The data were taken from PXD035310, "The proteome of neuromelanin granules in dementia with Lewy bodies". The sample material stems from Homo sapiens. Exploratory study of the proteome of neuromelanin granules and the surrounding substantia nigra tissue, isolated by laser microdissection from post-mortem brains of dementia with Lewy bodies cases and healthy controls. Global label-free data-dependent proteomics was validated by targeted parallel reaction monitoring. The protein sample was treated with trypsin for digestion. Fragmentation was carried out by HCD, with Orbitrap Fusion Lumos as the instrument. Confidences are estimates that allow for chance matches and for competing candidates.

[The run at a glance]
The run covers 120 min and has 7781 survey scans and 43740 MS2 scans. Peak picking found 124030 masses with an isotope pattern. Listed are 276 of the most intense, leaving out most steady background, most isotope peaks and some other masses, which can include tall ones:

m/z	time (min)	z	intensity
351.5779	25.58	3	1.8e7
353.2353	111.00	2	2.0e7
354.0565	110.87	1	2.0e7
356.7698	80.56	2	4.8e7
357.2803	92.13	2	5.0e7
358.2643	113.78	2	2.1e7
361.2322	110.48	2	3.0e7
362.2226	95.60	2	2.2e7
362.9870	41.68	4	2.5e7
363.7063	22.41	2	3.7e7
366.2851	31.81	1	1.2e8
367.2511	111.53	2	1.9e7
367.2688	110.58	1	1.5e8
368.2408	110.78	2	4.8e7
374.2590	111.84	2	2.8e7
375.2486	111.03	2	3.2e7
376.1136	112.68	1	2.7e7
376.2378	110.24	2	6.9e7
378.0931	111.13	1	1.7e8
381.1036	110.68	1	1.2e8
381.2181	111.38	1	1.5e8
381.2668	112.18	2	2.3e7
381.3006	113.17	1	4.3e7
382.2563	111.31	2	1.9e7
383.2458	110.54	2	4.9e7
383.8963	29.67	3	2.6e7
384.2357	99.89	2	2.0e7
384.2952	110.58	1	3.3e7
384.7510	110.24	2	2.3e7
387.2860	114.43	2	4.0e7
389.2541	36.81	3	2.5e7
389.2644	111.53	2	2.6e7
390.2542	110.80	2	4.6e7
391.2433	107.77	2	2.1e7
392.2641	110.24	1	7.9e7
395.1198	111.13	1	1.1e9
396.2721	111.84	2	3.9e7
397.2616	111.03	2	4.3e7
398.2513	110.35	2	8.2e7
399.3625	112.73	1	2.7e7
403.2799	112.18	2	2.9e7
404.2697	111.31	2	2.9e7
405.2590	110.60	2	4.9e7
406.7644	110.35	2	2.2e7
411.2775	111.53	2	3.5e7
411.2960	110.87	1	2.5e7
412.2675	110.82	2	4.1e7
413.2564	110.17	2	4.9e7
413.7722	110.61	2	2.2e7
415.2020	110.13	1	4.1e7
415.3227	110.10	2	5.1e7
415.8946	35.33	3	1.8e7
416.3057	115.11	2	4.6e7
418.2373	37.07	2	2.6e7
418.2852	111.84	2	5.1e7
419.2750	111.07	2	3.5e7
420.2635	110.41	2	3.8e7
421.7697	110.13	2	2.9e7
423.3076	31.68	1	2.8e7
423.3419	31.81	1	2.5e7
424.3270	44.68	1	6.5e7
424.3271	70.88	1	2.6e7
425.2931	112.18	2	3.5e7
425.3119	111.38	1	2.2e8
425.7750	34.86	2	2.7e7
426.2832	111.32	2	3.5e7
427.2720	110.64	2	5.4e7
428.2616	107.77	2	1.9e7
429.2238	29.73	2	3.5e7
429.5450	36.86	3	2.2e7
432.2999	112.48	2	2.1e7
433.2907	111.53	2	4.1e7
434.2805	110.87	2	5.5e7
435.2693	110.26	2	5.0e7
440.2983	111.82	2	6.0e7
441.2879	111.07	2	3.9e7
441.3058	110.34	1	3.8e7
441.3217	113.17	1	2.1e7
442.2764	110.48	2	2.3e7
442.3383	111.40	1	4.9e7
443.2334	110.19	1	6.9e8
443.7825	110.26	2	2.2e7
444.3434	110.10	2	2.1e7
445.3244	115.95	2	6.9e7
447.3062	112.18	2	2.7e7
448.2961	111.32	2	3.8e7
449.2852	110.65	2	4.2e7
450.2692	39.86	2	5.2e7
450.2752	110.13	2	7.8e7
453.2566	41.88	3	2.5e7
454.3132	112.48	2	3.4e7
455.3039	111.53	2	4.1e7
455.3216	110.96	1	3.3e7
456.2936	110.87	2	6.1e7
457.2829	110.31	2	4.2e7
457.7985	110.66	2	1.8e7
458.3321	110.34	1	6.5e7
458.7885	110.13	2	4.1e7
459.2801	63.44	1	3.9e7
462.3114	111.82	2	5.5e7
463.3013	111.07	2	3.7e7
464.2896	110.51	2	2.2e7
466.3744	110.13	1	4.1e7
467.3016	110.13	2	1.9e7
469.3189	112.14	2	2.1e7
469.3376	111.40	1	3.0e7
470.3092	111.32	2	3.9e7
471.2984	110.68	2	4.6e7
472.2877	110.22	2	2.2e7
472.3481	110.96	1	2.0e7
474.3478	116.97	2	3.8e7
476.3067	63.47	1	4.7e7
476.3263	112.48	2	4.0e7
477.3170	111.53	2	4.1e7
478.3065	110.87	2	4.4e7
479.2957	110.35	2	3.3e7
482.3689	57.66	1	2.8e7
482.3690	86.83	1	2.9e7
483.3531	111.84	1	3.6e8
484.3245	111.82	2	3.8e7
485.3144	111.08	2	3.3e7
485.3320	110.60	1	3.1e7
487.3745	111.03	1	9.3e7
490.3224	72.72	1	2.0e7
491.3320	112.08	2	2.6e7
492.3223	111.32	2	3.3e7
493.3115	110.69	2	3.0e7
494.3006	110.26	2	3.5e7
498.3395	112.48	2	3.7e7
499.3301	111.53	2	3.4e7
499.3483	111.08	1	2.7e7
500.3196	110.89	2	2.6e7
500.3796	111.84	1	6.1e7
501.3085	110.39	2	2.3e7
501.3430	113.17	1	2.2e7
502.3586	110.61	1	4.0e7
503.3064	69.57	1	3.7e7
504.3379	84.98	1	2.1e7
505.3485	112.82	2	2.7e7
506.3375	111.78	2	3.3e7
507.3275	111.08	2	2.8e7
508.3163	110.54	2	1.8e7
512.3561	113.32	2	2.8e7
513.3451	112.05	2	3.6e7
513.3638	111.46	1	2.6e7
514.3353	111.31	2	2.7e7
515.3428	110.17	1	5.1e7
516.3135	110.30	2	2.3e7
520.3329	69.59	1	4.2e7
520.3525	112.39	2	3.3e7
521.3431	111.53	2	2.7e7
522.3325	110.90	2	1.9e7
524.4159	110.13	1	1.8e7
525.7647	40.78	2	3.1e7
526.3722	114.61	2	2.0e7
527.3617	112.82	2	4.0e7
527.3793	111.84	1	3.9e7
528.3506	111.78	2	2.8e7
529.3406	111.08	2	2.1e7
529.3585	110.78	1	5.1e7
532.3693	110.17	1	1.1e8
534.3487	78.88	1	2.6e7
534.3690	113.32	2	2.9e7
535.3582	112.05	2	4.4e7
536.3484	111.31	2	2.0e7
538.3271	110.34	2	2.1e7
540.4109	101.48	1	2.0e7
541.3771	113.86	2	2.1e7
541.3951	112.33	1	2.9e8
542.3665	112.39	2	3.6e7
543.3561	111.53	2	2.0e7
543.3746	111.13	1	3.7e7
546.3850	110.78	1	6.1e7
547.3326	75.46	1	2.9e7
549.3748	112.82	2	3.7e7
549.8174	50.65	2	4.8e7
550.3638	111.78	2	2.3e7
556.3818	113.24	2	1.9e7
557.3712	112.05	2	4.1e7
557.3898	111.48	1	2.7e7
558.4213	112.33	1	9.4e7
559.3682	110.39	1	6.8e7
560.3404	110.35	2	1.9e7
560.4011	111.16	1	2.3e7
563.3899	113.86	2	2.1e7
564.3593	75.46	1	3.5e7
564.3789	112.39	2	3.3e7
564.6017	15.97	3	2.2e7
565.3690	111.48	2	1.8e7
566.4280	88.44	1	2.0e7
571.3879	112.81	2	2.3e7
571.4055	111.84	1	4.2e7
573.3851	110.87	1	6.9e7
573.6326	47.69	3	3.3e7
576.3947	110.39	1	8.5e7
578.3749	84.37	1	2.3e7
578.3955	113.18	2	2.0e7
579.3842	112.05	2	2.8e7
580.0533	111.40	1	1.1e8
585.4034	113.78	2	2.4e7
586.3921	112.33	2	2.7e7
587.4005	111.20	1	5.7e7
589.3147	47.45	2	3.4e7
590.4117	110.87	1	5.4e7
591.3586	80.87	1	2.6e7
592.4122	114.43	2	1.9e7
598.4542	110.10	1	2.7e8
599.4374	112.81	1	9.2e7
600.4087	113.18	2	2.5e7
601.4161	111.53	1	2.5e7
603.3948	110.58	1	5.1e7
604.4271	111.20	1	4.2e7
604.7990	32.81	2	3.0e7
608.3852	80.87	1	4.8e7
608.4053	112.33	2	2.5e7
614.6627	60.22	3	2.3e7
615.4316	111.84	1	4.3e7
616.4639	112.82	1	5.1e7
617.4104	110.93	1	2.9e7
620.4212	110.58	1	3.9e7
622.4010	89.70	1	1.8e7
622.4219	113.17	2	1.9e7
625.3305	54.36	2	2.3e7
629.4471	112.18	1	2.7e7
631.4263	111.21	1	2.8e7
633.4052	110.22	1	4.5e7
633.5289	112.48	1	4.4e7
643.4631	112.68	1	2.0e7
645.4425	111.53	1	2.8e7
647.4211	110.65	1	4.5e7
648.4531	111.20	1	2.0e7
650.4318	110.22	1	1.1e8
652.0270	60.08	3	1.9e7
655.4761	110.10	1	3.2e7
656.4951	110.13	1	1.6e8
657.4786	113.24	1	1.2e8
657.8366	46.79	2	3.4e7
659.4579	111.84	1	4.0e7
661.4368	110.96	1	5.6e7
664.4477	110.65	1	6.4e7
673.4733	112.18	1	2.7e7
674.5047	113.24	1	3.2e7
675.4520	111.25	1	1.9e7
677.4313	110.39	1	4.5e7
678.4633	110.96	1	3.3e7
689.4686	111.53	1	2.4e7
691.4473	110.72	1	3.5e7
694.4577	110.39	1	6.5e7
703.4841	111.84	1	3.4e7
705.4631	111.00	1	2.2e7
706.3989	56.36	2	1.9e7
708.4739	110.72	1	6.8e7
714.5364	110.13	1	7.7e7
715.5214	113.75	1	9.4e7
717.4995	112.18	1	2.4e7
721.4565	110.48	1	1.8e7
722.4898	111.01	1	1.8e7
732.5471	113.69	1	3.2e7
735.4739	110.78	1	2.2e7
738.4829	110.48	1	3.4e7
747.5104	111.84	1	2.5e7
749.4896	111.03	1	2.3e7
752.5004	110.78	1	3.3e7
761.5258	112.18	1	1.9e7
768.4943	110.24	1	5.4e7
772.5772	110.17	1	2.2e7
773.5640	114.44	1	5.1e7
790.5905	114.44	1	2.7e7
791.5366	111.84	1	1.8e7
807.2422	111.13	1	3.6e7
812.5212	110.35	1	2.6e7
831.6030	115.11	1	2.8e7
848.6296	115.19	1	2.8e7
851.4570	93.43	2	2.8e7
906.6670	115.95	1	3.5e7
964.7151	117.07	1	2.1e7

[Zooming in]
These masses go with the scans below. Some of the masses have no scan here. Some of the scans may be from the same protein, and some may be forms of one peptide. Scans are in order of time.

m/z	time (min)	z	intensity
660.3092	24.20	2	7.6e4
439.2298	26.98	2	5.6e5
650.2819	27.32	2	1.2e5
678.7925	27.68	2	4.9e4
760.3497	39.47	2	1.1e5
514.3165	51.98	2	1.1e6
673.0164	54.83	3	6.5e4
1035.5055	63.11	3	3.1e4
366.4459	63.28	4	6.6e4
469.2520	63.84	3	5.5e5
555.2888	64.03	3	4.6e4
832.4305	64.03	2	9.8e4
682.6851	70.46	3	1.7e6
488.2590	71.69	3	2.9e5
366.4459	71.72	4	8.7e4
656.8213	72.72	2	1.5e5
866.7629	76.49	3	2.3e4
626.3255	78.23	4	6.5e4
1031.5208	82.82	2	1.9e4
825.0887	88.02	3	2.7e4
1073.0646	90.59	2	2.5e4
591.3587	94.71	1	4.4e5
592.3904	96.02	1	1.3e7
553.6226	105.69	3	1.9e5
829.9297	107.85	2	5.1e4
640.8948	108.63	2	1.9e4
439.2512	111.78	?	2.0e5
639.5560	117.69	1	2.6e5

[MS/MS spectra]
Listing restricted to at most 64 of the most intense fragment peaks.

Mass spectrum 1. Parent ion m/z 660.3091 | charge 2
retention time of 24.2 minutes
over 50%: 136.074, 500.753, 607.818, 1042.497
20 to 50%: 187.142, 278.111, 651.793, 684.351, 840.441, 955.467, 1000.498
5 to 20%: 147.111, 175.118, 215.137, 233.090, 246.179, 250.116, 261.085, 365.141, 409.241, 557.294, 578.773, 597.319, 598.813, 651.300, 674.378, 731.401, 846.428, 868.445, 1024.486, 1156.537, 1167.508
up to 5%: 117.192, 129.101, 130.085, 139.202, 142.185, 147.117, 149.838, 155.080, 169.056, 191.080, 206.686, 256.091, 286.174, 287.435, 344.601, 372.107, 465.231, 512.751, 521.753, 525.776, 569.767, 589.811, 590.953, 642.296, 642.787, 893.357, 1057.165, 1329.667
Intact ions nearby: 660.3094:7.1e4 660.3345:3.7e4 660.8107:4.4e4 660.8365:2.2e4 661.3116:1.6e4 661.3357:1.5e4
Annotation: y9 1042.497, imm. Y 136.074, b2 278.111, y6 684.351, y7 840.441, p-NH3++ 651.793, y8 955.467, b2-NH3 261.085, y5 597.319, y1 147.111, y10 1156.537, p-H2O++ 651.300, a2 250.116, y2 246.179, y10++ 578.773, y3 409.241, y9-H2O 1024.486, b3 365.141, y10-H2O++ 569.767, y1-H2O 129.101, y9++ 521.753, b8-H2O 893.357, y9-H2O++ 512.751, y1-NH3 130.085
Matches:
#1 YNSDK(+27.99)SSTYVK | probable
Protein: Cathepsin D (CTSD, P07339)

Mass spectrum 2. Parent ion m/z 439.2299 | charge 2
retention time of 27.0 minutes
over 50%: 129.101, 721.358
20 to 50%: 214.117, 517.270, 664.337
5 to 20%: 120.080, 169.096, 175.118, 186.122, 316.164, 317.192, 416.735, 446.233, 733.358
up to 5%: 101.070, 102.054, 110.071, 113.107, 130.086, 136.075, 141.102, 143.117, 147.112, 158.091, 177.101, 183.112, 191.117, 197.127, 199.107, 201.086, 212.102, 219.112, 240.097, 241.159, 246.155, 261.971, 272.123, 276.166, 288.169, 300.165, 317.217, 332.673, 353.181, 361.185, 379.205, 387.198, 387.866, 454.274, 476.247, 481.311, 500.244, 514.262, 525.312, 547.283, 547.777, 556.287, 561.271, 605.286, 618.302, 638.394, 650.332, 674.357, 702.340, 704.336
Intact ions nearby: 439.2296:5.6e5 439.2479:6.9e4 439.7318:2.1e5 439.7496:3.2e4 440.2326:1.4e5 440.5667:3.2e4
Annotation: a1 129.101, y7 721.358, y6 664.337, y5 517.270, b2 214.117, y4 446.233, a2 186.122, y3 317.192, imm. F 120.080, y1 175.118, b3 361.185, y6++ 332.673, internal AEA 272.123, internal AE 201.086, internal FA 219.112, y2 246.155, imm. E 102.054, y7-NH3 704.336, y5-NH3 500.244, internal FA-CO 191.117, y1-NH3 158.091, y3-NH3 300.165
Matches:
#1 (+57.02)-VGFAEAAR | probable
Protein: Cathepsin D (CTSD, P07339)

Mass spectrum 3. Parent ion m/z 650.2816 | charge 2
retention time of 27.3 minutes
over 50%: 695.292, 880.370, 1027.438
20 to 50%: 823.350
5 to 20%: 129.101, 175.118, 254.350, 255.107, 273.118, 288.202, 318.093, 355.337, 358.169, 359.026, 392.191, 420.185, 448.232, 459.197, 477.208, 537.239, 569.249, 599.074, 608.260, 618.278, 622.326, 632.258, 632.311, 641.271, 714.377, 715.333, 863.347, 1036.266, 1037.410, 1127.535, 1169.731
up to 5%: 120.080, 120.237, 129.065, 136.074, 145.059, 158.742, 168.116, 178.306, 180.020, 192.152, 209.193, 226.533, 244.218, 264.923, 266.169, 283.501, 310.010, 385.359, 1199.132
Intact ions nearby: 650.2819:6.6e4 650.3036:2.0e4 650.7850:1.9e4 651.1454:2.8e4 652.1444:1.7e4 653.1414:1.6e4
Annotation: y7 880.370, y8 1027.438, y5 695.292, y6 823.350, b3 273.118, b3-H2O 255.107, y1 175.118, y4 608.260, y9-H2O++ 569.249, b4 420.185, p-H2O++ 641.271, y3 448.232, y7-NH3 863.347, a4 392.191, y2 288.202, b5 477.208, b5-H2O 459.197, imm. F 120.080, b2 145.059
Matches:
#1 GSQFGQSC(+57.02)C(+57.02)LR | confident
Protein: Bifunctional glutamate/proline--tRNA ligase (EPRS1, P07814)

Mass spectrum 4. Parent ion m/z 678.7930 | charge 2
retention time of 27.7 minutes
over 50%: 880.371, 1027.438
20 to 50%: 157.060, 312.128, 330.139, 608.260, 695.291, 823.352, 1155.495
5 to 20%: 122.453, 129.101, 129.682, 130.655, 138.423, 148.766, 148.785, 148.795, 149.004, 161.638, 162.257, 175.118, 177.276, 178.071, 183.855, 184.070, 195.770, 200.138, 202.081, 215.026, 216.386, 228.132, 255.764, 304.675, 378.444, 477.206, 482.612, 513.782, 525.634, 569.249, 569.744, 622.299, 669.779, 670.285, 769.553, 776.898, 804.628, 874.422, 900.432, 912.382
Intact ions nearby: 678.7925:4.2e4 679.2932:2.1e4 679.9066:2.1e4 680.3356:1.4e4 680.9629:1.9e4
Relative to scan 3, this peptide measures about 57.02 Da heavier. Recurring here: scan 3's y1, y4, y5, y6, y7 and y8. Moved by the same mass: scan 3's b2 to 202.081, b3 to 330.139, b4 to 477.206.
Annotation: y7 880.371, y8 1027.438, y5 695.291, y9 1155.495, b3 330.139, y6 823.352, y4 608.260, b3-H2O 312.128, y1 175.118, y9-NH3++ 569.744, p-H2O++ M+1 670.285, b2 202.081, b4 477.206, b2-H2O 184.070, y9-H2O++ 569.249, p-H2O++ 669.779
Matches:
#1 (+57.02)-GSQFGQSC(+57.02)C(+57.02)LR | likely
Protein: Bifunctional glutamate/proline--tRNA ligase (EPRS1, P07814), if the peptide is right

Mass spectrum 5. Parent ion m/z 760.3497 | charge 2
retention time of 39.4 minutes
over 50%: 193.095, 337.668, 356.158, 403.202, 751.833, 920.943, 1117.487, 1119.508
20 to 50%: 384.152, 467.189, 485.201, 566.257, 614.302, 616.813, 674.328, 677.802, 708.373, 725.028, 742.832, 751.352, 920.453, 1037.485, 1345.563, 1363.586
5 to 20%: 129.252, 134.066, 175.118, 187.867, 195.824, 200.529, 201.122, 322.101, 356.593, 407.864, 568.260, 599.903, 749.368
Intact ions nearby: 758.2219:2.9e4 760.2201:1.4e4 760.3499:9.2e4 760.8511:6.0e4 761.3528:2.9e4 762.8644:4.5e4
Annotation: b8 1117.487, y3 403.202, p-NH3++ 751.833, y9-NH3 1119.508, a1 193.095, a2 356.158, y5++ 337.668, y5 674.328, b2 384.152, b3-H2O 467.189, b10 1345.563, b3 485.201, b4-H2O 566.257, internal TV 201.122, y1 175.118
Matches:
#1 (+57.02)-YYTVFDRDNNR | likely
Protein: Cathepsin D (CTSD, P07339), if the peptide is right

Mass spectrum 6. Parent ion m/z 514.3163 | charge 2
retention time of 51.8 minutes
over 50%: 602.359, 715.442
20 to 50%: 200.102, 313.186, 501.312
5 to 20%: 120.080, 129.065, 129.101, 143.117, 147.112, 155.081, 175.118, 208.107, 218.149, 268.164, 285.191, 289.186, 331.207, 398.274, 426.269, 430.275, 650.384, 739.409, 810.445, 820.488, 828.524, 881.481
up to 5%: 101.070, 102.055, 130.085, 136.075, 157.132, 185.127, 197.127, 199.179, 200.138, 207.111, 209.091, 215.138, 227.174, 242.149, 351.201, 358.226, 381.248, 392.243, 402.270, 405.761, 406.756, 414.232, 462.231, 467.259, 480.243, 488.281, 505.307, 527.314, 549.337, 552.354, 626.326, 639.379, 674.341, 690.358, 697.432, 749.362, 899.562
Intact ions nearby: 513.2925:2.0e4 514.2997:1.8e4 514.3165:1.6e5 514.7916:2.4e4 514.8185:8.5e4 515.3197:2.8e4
Annotation: y6 602.359, y7 715.442, b3 200.102, b4 313.186, y5 501.312, a4 285.191, y8 828.524, y4 430.275, y3 331.207, a5 398.274, b2 129.065, y1 175.118, b5 426.269, y9 899.562, p-H2O++ 505.307, internal LI-CO 199.179, a2 101.070, internal AL-CO 157.132, internal AL 185.127, internal IT 215.138, internal LI 227.174, b6 527.314, y7++ 358.226, internal IT-H2O 197.127, y8-H2O++ 405.761
Matches:
#1 GAALITAVGVR | confident
Protein: Hexokinase-1 (HK1, P19367)

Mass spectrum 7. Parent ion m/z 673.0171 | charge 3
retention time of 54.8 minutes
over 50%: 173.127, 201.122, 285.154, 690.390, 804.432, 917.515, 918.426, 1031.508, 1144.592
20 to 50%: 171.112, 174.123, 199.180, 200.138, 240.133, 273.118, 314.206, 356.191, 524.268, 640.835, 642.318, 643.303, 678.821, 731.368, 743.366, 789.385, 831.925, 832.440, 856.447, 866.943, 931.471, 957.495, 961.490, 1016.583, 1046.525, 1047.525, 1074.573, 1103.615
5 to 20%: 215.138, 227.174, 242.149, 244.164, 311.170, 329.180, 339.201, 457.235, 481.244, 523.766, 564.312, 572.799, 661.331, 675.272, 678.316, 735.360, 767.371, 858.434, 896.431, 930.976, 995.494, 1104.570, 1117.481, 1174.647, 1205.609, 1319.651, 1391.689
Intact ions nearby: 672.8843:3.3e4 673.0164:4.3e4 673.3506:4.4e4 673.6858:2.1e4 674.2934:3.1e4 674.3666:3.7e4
Annotation: b2 285.154, y9 957.495, y7 743.366, y17++ 866.943, y8 856.447, y6 642.318, y18++ M+1 931.471, b3 356.191, y14++ 731.368, y10 1104.570, y17-NH3++ 858.434, y18++ 930.976, y11 1205.609, y12 1319.651
Matches:
#1 (+57.02)-VQASLAANTFTITGHAETK | likely
Protein: Transcription factor BTF3 (BTF3, P20290), if the peptide is right

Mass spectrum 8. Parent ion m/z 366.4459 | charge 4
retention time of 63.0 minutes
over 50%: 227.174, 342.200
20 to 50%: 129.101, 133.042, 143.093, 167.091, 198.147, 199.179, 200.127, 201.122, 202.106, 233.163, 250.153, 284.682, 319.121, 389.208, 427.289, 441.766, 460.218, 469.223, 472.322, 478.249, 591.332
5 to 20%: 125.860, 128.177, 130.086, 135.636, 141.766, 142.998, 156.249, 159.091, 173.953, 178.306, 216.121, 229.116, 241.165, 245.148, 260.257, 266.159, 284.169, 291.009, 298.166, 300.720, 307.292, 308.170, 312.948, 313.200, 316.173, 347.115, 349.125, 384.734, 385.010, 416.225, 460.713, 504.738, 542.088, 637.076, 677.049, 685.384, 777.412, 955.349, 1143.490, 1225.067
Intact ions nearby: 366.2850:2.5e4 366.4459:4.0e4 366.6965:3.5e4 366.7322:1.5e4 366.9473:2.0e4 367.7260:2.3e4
Annotation: b3 342.200, b2 227.174, a2 199.179, y3 478.249, y4 591.332, y6++ 469.223, imm. C(cam) 133.042, y5++ 389.208, y1-H2O 129.101, imm. W 159.091, y2 284.169, y6-NH3++ 460.713, y2-H2O 266.159, y5 777.412, y1-NH3 130.086, y7++ 504.738
Matches:
#1 LLDIAC(+57.02)WIH(+57.02)HK | likely
Protein: Cathepsin D (CTSD, P07339), if the peptide is right

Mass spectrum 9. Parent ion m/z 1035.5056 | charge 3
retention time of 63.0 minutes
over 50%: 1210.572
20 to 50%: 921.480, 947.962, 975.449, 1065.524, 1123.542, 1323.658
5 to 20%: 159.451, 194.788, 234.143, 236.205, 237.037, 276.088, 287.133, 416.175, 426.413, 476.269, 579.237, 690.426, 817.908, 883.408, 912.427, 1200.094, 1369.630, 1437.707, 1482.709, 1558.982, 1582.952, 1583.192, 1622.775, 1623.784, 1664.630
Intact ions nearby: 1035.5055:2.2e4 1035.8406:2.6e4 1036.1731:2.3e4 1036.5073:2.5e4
Annotation: y12 1210.572, b9 975.449, y21++ 1065.524, y11 1123.542, b18++ 947.962, y9 921.480, y13 1323.658, y14 1437.707, y16 M+1 1623.784, b13 1369.630, y4 476.269, b3 287.133, b14 1482.709, y16 1622.775, b5 579.237, b4 416.175, y2 234.143
Matches:
#1 TGQEYKPGNPPAEIGQNISSN(+0.98)SSASILESK | probable
Protein: Bifunctional glutamate/proline--tRNA ligase (EPRS1, P07814)

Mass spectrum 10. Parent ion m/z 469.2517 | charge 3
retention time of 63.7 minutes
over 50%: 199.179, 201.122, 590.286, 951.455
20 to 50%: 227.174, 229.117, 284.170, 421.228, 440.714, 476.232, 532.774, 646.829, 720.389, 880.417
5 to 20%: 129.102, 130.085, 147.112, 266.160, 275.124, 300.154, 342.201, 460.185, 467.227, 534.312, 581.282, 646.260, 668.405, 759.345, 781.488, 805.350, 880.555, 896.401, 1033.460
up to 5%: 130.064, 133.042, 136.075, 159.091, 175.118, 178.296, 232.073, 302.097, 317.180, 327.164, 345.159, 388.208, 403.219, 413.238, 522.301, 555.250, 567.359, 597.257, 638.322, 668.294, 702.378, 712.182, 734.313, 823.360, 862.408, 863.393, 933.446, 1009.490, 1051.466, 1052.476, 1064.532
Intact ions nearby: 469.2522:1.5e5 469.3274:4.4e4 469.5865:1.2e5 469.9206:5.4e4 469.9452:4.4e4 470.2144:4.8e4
Annotation: a2 199.179, y9++ 590.286, internal LD-CO 201.122, y7 951.455, y10++ 646.829, y6 880.417, y7++ 476.232, internal LD 229.117, y3 421.228, y5 720.389, y8++ 532.774, y2 284.170, b2 227.174, y6++ 440.714, b3 342.201, y4 534.312, y1 147.112, y2-H2O 266.160, y9-H2O++ 581.282, internal HH 275.124, y1-NH3 130.085, y1-H2O 129.102, internal DIAC(+57.02) 460.185, internal AC(+57.02) 232.073, imm. W 159.091, imm. C(cam) 133.042, internal C(+57.02)WIH 597.257, y3-H2O 403.219, y8 1064.532, internal IHH 388.208, internal LDIA 413.238, y6-NH3 863.393, internal IAC(+57.02) 345.159
Matches:
#1 LLDIAC(+57.02)WIHHK | confident
Protein: Cathepsin D (CTSD, P07339)
Probably co-isolated: LGEDIVITAHVLK [z=3] - b3 300.154, y5 567.359, y6 668.405, y7 781.488, y8 880.555

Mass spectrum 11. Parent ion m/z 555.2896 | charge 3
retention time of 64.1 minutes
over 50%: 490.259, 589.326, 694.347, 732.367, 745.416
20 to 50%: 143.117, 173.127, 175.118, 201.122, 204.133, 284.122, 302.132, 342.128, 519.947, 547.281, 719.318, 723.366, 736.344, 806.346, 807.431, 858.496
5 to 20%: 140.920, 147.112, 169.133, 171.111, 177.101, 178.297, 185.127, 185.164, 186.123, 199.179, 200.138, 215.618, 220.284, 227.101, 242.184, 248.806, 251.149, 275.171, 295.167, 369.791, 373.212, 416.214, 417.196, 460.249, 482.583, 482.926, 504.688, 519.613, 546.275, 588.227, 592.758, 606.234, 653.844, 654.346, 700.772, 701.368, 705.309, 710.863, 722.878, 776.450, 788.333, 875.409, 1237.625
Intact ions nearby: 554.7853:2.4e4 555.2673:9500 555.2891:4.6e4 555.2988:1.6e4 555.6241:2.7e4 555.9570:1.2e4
Annotation: y7 745.416, y6 589.326, y5 490.259, y13++ 732.367, b2 201.122, y8 858.496, a2 173.127, internal PED 342.128, y13-H2O++ 723.366, b7 806.346, y2 204.133, internal PEDYTL 719.318, y7++ 373.212, internal PE 227.101, y11 1237.625, internal PEDYT 606.234, y1 147.112, b6 705.309, y6++ 295.167, y3 275.171, y2-H2O 186.123
Matches:
#1 LSPEDYTLK(+27.99)VSQAGK | probable
Protein: Cathepsin D (CTSD, P07339)

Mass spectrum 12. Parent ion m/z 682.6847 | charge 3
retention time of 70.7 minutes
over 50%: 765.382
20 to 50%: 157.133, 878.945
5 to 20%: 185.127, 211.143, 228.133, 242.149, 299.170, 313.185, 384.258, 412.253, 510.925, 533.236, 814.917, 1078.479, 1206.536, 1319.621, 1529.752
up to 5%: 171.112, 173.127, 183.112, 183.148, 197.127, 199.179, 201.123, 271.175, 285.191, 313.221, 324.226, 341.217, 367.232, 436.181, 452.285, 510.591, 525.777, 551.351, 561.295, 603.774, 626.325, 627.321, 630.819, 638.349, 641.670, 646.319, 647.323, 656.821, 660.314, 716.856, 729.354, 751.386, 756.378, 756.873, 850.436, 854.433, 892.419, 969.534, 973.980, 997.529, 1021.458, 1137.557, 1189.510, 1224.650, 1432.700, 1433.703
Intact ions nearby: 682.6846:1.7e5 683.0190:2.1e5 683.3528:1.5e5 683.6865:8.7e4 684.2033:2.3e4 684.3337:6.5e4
Annotation: no ion series assigned
Matches: unknown

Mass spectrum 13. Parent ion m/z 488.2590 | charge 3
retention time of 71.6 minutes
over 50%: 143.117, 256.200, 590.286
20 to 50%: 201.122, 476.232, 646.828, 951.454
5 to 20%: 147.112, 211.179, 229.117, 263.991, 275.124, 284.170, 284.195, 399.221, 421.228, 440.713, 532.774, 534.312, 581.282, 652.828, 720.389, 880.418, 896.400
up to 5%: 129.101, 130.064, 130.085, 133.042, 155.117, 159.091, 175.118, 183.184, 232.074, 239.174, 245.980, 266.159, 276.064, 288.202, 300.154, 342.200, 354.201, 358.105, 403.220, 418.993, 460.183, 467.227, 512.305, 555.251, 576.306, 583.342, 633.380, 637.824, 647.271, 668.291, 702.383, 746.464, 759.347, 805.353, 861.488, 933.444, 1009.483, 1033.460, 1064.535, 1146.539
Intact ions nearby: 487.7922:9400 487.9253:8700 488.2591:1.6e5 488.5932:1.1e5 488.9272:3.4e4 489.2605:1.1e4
Compared with scan 10, this peptide measures about 57.02 Da heavier. Recurring here: scan 10's y6, y6++, y7, y7++, y8, y8++, y9++ and y10++. Shifted by that mass: scan 10's b2 to 284.195, b3 to 399.221.
Annotation: a1 143.117, y9++ 590.286, a2 256.200, y10++ 646.828, internal LD-CO 201.122, y7 951.454, y7++ 476.232, y6 880.418, y3 421.228, y5 720.389, internal LD 229.117, y2 284.170, y8++ 532.774, y4 534.312, y9-H2O++ 581.282, y1 147.112, b2 284.195, internal HH 275.124, y6++ 440.713, b3 399.221, imm. C(cam) 133.042, y2-H2O 266.159, internal DIA 300.154, internal LDI 342.200, imm. W 159.091, y1-H2O 129.101, y10-H2O++ 637.824, internal DIAC(+57.02) 460.183, b4 512.305, y1-NH3 130.085, y8 1064.535, y3-H2O 403.220, b5 583.342, internal AC(+57.02) 232.074
Matches:
#1 (+57.02)-LLDIAC(+57.02)WIHHK | probable
Protein: Cathepsin D (CTSD, P07339)

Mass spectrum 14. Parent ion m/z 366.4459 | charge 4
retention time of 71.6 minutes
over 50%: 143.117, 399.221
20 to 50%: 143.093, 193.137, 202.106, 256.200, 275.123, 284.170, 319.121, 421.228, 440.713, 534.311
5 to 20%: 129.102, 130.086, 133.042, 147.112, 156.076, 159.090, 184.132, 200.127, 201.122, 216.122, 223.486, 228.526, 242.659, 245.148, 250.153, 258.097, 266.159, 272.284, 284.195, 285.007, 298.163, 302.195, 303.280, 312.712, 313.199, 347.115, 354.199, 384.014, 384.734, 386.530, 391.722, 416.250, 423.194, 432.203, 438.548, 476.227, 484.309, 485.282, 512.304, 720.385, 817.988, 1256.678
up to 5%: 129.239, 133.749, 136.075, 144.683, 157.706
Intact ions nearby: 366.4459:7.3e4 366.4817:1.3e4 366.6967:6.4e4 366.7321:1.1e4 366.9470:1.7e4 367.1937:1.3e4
The same neutral mass as scan 13, in a different charge state and at about the same time. Recurring here: scan 13's b4, y1, y2, y3, y4, y5, y6++ and y7++.
Annotation: b3 399.221, a1 143.117, a2 256.200, y6++ 440.713, y2 284.170, y4 534.311, y3 421.228, internal C(+57.02)W-CO 319.121, internal HH 275.123, b2 284.195, y2-H2O 266.159, y5 720.385, imm. C(cam) 133.042, b4 512.304, imm. W 159.090, y6-NH3++ 432.203, y1 147.112, y1-NH3 130.086, internal C(+57.02)W 347.115, y1-H2O 129.102, a4 484.309, y7++ 476.227
Matches:
#1 (+57.02)-LLDIAC(+57.02)WIHHK | likely
Protein: Cathepsin D (CTSD, P07339), if the peptide is right

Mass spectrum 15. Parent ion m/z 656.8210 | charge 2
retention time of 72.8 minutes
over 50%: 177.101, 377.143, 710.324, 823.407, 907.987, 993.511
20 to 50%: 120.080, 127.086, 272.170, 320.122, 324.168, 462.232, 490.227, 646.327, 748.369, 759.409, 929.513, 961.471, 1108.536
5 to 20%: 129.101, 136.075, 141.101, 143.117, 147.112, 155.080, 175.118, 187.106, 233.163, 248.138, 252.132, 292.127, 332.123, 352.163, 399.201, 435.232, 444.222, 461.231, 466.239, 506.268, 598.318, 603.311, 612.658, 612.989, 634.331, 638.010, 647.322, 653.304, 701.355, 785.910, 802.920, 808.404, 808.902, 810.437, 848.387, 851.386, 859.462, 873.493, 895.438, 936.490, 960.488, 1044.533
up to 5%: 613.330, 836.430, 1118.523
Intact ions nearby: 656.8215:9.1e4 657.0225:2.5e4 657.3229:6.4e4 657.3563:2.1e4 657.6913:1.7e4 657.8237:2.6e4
Annotation: y7 823.407, a1 177.101, b3 377.143, y6 710.324, y9 993.511, b2 320.122, y10 1108.536, y7-CH4SO 759.409, y2 272.170, a4 462.232, y9-CH4SO 929.513, imm. F 120.080, y6-CH4SO 646.327, b4 490.227, a2 292.127, y10-CH4SO 1044.533, y3 435.232, imm. Y 136.075, y8 936.490, y4 506.268, y5 653.304, y1 175.118, b5 603.311
Matches:
#1 (+57.02)-FDGILGM(+15.99)AYPR | probable
Protein: Cathepsin D (CTSD, P07339)

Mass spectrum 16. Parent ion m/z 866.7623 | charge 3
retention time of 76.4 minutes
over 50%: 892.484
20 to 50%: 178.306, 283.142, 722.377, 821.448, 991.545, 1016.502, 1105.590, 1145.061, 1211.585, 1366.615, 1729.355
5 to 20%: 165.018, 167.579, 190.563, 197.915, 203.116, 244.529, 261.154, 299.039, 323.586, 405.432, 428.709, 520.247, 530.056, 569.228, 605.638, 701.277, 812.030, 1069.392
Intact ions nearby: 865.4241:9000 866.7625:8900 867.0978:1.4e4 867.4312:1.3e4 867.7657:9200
Annotation: y8 892.484, y6 722.377, y7 821.448, y10 1105.590, a2 283.142, y9 991.545, b9 1016.502, y2 261.154
Matches:
#1 YFNAAVNHVDFSQNVAVANYINK | probable
Protein: Neuroserpin (SERPINI1, Q99574)

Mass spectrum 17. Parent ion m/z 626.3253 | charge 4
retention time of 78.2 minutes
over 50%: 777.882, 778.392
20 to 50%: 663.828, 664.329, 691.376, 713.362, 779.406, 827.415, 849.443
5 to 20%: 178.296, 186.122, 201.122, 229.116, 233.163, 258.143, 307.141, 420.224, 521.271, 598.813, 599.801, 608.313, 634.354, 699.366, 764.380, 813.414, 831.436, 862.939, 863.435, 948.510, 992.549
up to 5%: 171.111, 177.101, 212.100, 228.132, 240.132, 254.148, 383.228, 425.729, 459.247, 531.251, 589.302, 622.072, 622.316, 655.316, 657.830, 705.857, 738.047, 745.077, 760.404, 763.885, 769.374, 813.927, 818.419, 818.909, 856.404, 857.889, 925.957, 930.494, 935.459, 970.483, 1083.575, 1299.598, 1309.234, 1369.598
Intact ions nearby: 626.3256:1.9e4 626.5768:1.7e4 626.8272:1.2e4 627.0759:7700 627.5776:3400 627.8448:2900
Annotation: b12++ 777.882, b10++ M+1 664.329, b10++ 663.828, y6 691.376, y8 849.443, b11++ 713.362, b13++ 827.415, y4 521.271, y9 948.510, b3 420.224, y2 307.141, b14++ M+1 863.435, internal LD-CO 201.122, y5 634.354, y8-H2O 831.436, b9++ 599.801, b1 186.122, internal VAS 258.143, internal LD 229.116, b14++ 862.939, y9-H2O 930.494, b12-NH3++ 769.374, b16-H2O++ 925.957, b2-NH3 240.132, internal VA 171.111, b13-H2O++ 818.419, b7 970.483, b13-NH3++ 818.909, b8 1083.575, y7-H2O 760.404, b10-NH3++ 655.316, internal QV 228.132
Matches:
#1 (+57.02)-KAYWQVHLDQVEVASGLTLC(+57.02)K | likely
#2 K(+57.02)AYWQVHLDQVEVASGLTLC(+57.02)K | unlikely
Localization is not certain.
Protein: Cathepsin D (CTSD, P07339)

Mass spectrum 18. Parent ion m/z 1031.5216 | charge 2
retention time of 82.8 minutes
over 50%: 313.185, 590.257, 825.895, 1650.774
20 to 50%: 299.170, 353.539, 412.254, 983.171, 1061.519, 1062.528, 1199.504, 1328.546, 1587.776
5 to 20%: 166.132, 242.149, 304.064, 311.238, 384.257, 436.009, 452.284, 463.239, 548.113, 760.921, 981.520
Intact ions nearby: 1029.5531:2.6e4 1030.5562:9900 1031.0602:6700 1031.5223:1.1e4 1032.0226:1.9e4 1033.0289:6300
Annotation: y4 590.257, y13 1650.774, b4 313.185, y13++ 825.895, internal IQG 299.170, b5 412.254, y9 1199.504, internal PLIQ 452.284, b3 242.149, a5 384.257
Matches:
#1 AIGAVPLIQGEYM(+15.99)IPC(+57.02)E(+57.02)K | unlikely
Protein: Cathepsin D (CTSD, P07339), if the peptide is right

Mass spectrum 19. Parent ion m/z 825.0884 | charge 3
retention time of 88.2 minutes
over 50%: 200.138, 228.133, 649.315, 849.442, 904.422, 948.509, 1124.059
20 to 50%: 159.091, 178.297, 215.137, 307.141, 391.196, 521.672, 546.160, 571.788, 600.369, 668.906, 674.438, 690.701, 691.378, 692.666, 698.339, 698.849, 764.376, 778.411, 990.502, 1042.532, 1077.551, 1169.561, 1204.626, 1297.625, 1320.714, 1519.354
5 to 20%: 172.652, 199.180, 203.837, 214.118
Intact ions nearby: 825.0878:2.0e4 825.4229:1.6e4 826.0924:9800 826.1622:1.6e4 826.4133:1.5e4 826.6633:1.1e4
Annotation: y8 849.442, b10++ 649.315, b2 228.133, y9 948.509, a2 200.138, y7 778.411, y10 1077.551, b3 391.196, y6 691.378, b9 1169.561, b10 1297.625, b11++ 698.849, y2 307.141, internal LT 215.137, imm. W 159.091
Matches:
#1 K(+27.99)AYWQVHLDQVEVASGLTLC(+57.02)K | probable
Protein: Cathepsin D (CTSD, P07339)

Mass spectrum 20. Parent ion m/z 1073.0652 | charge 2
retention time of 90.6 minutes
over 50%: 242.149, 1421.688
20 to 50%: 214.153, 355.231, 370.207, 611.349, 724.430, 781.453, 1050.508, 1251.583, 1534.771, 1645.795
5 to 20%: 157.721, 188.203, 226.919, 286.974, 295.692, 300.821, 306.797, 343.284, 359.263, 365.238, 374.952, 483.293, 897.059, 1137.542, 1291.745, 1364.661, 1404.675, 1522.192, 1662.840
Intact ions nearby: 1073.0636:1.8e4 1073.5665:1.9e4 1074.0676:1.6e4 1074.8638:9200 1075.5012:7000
Annotation: y13 1421.688, b2 242.149, b5 611.349, y11 1251.583, y14 1534.771, b6 724.430, a2 214.153, b3 355.231, y15-NH3 1645.795, internal LQQ 370.207, y9 1050.508, b7 781.453, y3 359.263, y10 1137.542, y15 1662.840, y12 1364.661, b4 483.293
Matches:
#1 (+57.02)-AILQQLGLNSTC(+57.02)DDSILVK | likely
Protein: Hexokinase-1 (HK1, P19367), if the peptide is right

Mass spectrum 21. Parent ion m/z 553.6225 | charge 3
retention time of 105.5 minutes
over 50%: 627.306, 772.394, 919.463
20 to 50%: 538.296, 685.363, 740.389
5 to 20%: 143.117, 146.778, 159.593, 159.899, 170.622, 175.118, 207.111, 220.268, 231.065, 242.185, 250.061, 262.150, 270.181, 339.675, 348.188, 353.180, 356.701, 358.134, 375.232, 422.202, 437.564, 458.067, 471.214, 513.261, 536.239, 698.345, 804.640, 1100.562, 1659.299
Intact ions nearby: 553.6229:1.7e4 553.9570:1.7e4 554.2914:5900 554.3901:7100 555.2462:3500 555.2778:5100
Annotation: y6 772.394, y7 919.463, b5 627.306, y4 538.296, b6 740.389, y5 685.363, a1 143.117, a2 242.185, y3 375.232, internal DQN 358.134, b4 513.261, internal IFS 348.188, b2 270.181, internal DQNI 471.214, y2 262.150, y1 175.118
Matches:
#1 (+57.02)-LVDQNIFSFYLSR | likely
Protein: Cathepsin D (CTSD, P07339), if the peptide is right

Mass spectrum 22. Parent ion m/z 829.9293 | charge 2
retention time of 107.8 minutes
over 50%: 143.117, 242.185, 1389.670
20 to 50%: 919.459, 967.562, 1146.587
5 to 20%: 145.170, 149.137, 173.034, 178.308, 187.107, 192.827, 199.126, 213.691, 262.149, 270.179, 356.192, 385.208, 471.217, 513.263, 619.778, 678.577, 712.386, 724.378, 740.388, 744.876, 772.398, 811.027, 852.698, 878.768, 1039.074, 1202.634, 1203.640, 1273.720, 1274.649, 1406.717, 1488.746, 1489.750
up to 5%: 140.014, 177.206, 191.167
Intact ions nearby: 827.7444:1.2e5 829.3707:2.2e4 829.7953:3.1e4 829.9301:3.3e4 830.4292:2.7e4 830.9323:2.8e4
Annotation: y11 1389.670, a2 242.185, a1 143.117, y7 919.459, y9 1146.587, b2 270.179, b6 740.388, y6 772.398, internal QNI 356.192, y10 1274.649, y12 M+1 1489.750, y12 1488.746, internal DQNI 471.217, y12++ 744.876, b4 513.263, b3 385.208, y2 262.149
Matches:
#1 (+57.02)-LVDQNIFSFYLSR | probable
Protein: Cathepsin D (CTSD, P07339)

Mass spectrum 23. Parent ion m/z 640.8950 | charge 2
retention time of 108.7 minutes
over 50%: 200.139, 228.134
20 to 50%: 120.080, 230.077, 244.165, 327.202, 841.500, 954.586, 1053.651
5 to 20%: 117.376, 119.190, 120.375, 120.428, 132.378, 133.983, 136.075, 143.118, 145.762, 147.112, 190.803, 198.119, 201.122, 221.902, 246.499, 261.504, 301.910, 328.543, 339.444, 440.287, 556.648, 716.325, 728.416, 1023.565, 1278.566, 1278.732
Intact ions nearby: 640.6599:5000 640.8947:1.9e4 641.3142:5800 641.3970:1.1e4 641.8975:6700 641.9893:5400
Annotation: a2 200.139, b2 228.134, y9 1053.651, y8 954.586, y2 244.165, b3 327.202, y7 841.500, y6 728.416, b4 440.287, y1 147.112
Matches:
#1 (+57.02)-GIVLLEELLPK | likely
Protein: Mitochondrial fission 1 protein (FIS1, Q9Y3D6), if the peptide is right

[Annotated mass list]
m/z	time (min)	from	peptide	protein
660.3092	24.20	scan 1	YNSDK(+27.99)SSTYVK	CTSD
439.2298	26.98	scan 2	(+57.02)-VGFAEAAR	CTSD
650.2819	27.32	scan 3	GSQFGQSC(+57.02)C(+57.02)LR	EPRS1
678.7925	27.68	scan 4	(+57.02)-GSQFGQSC(+57.02)C(+57.02)LR (uncertain)	EPRS1, if the peptide is right
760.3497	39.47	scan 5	(+57.02)-YYTVFDRDNNR (uncertain)	CTSD, if the peptide is right
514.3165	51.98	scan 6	GAALITAVGVR	HK1
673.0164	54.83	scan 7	(+57.02)-VQASLAANTFTITGHAETK (uncertain)	BTF3, if the peptide is right
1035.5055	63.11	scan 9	TGQEYKPGNPPAEIGQNISSN(+0.98)SSASILESK	EPRS1
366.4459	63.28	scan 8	LLDIAC(+57.02)WIH(+57.02)HK (uncertain)	CTSD, if the peptide is right
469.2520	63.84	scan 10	LLDIAC(+57.02)WIHHK	CTSD
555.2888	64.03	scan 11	LSPEDYTLK(+27.99)VSQAGK	CTSD
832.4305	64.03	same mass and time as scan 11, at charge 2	LSPEDYTLK(+27.99)VSQAGK	CTSD
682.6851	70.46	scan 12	unknown	-
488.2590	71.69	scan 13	(+57.02)-LLDIAC(+57.02)WIHHK	CTSD
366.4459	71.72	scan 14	(+57.02)-LLDIAC(+57.02)WIHHK (uncertain)	CTSD, if the peptide is right
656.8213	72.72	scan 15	(+57.02)-FDGILGM(+15.99)AYPR	CTSD
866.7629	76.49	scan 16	YFNAAVNHVDFSQNVAVANYINK	SERPINI1
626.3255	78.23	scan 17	(+57.02)-KAYWQVHLDQVEVASGLTLC(+57.02)K (site uncertain)	CTSD
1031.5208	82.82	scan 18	AIGAVPLIQGEYM(+15.99)IPC(+57.02)E(+57.02)K (only a guess)	CTSD, if the peptide is right
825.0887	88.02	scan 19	K(+27.99)AYWQVHLDQVEVASGLTLC(+57.02)K	CTSD
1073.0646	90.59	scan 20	(+57.02)-AILQQLGLNSTC(+57.02)DDSILVK (uncertain)	HK1, if the peptide is right
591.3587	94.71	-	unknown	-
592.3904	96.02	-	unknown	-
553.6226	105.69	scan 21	(+57.02)-LVDQNIFSFYLSR (uncertain)	CTSD, if the peptide is right
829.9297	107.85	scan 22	(+57.02)-LVDQNIFSFYLSR	CTSD
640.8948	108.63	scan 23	(+57.02)-GIVLLEELLPK (uncertain)	FIS1, if the peptide is right
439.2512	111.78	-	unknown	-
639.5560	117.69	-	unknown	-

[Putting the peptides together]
- Scans 1, 2, 10, 11, 13, 15, 17, 19 and 22: 7 peptides of Cathepsin D (CTSD, P07339). These scans cover residues 112-133, 195-205, 223-235, 267-287, 349-363 and 404-411 of its 412 residues. Scans 5, 8, 14, 18 and 21 may belong here too.
- Scans 3 and 9: 2 peptides of Bifunctional glutamate/proline--tRNA ligase (EPRS1, P07814). These scans cover residues 329-339 and 795-824 of its 1512 residues. Scan 4 may belong here too.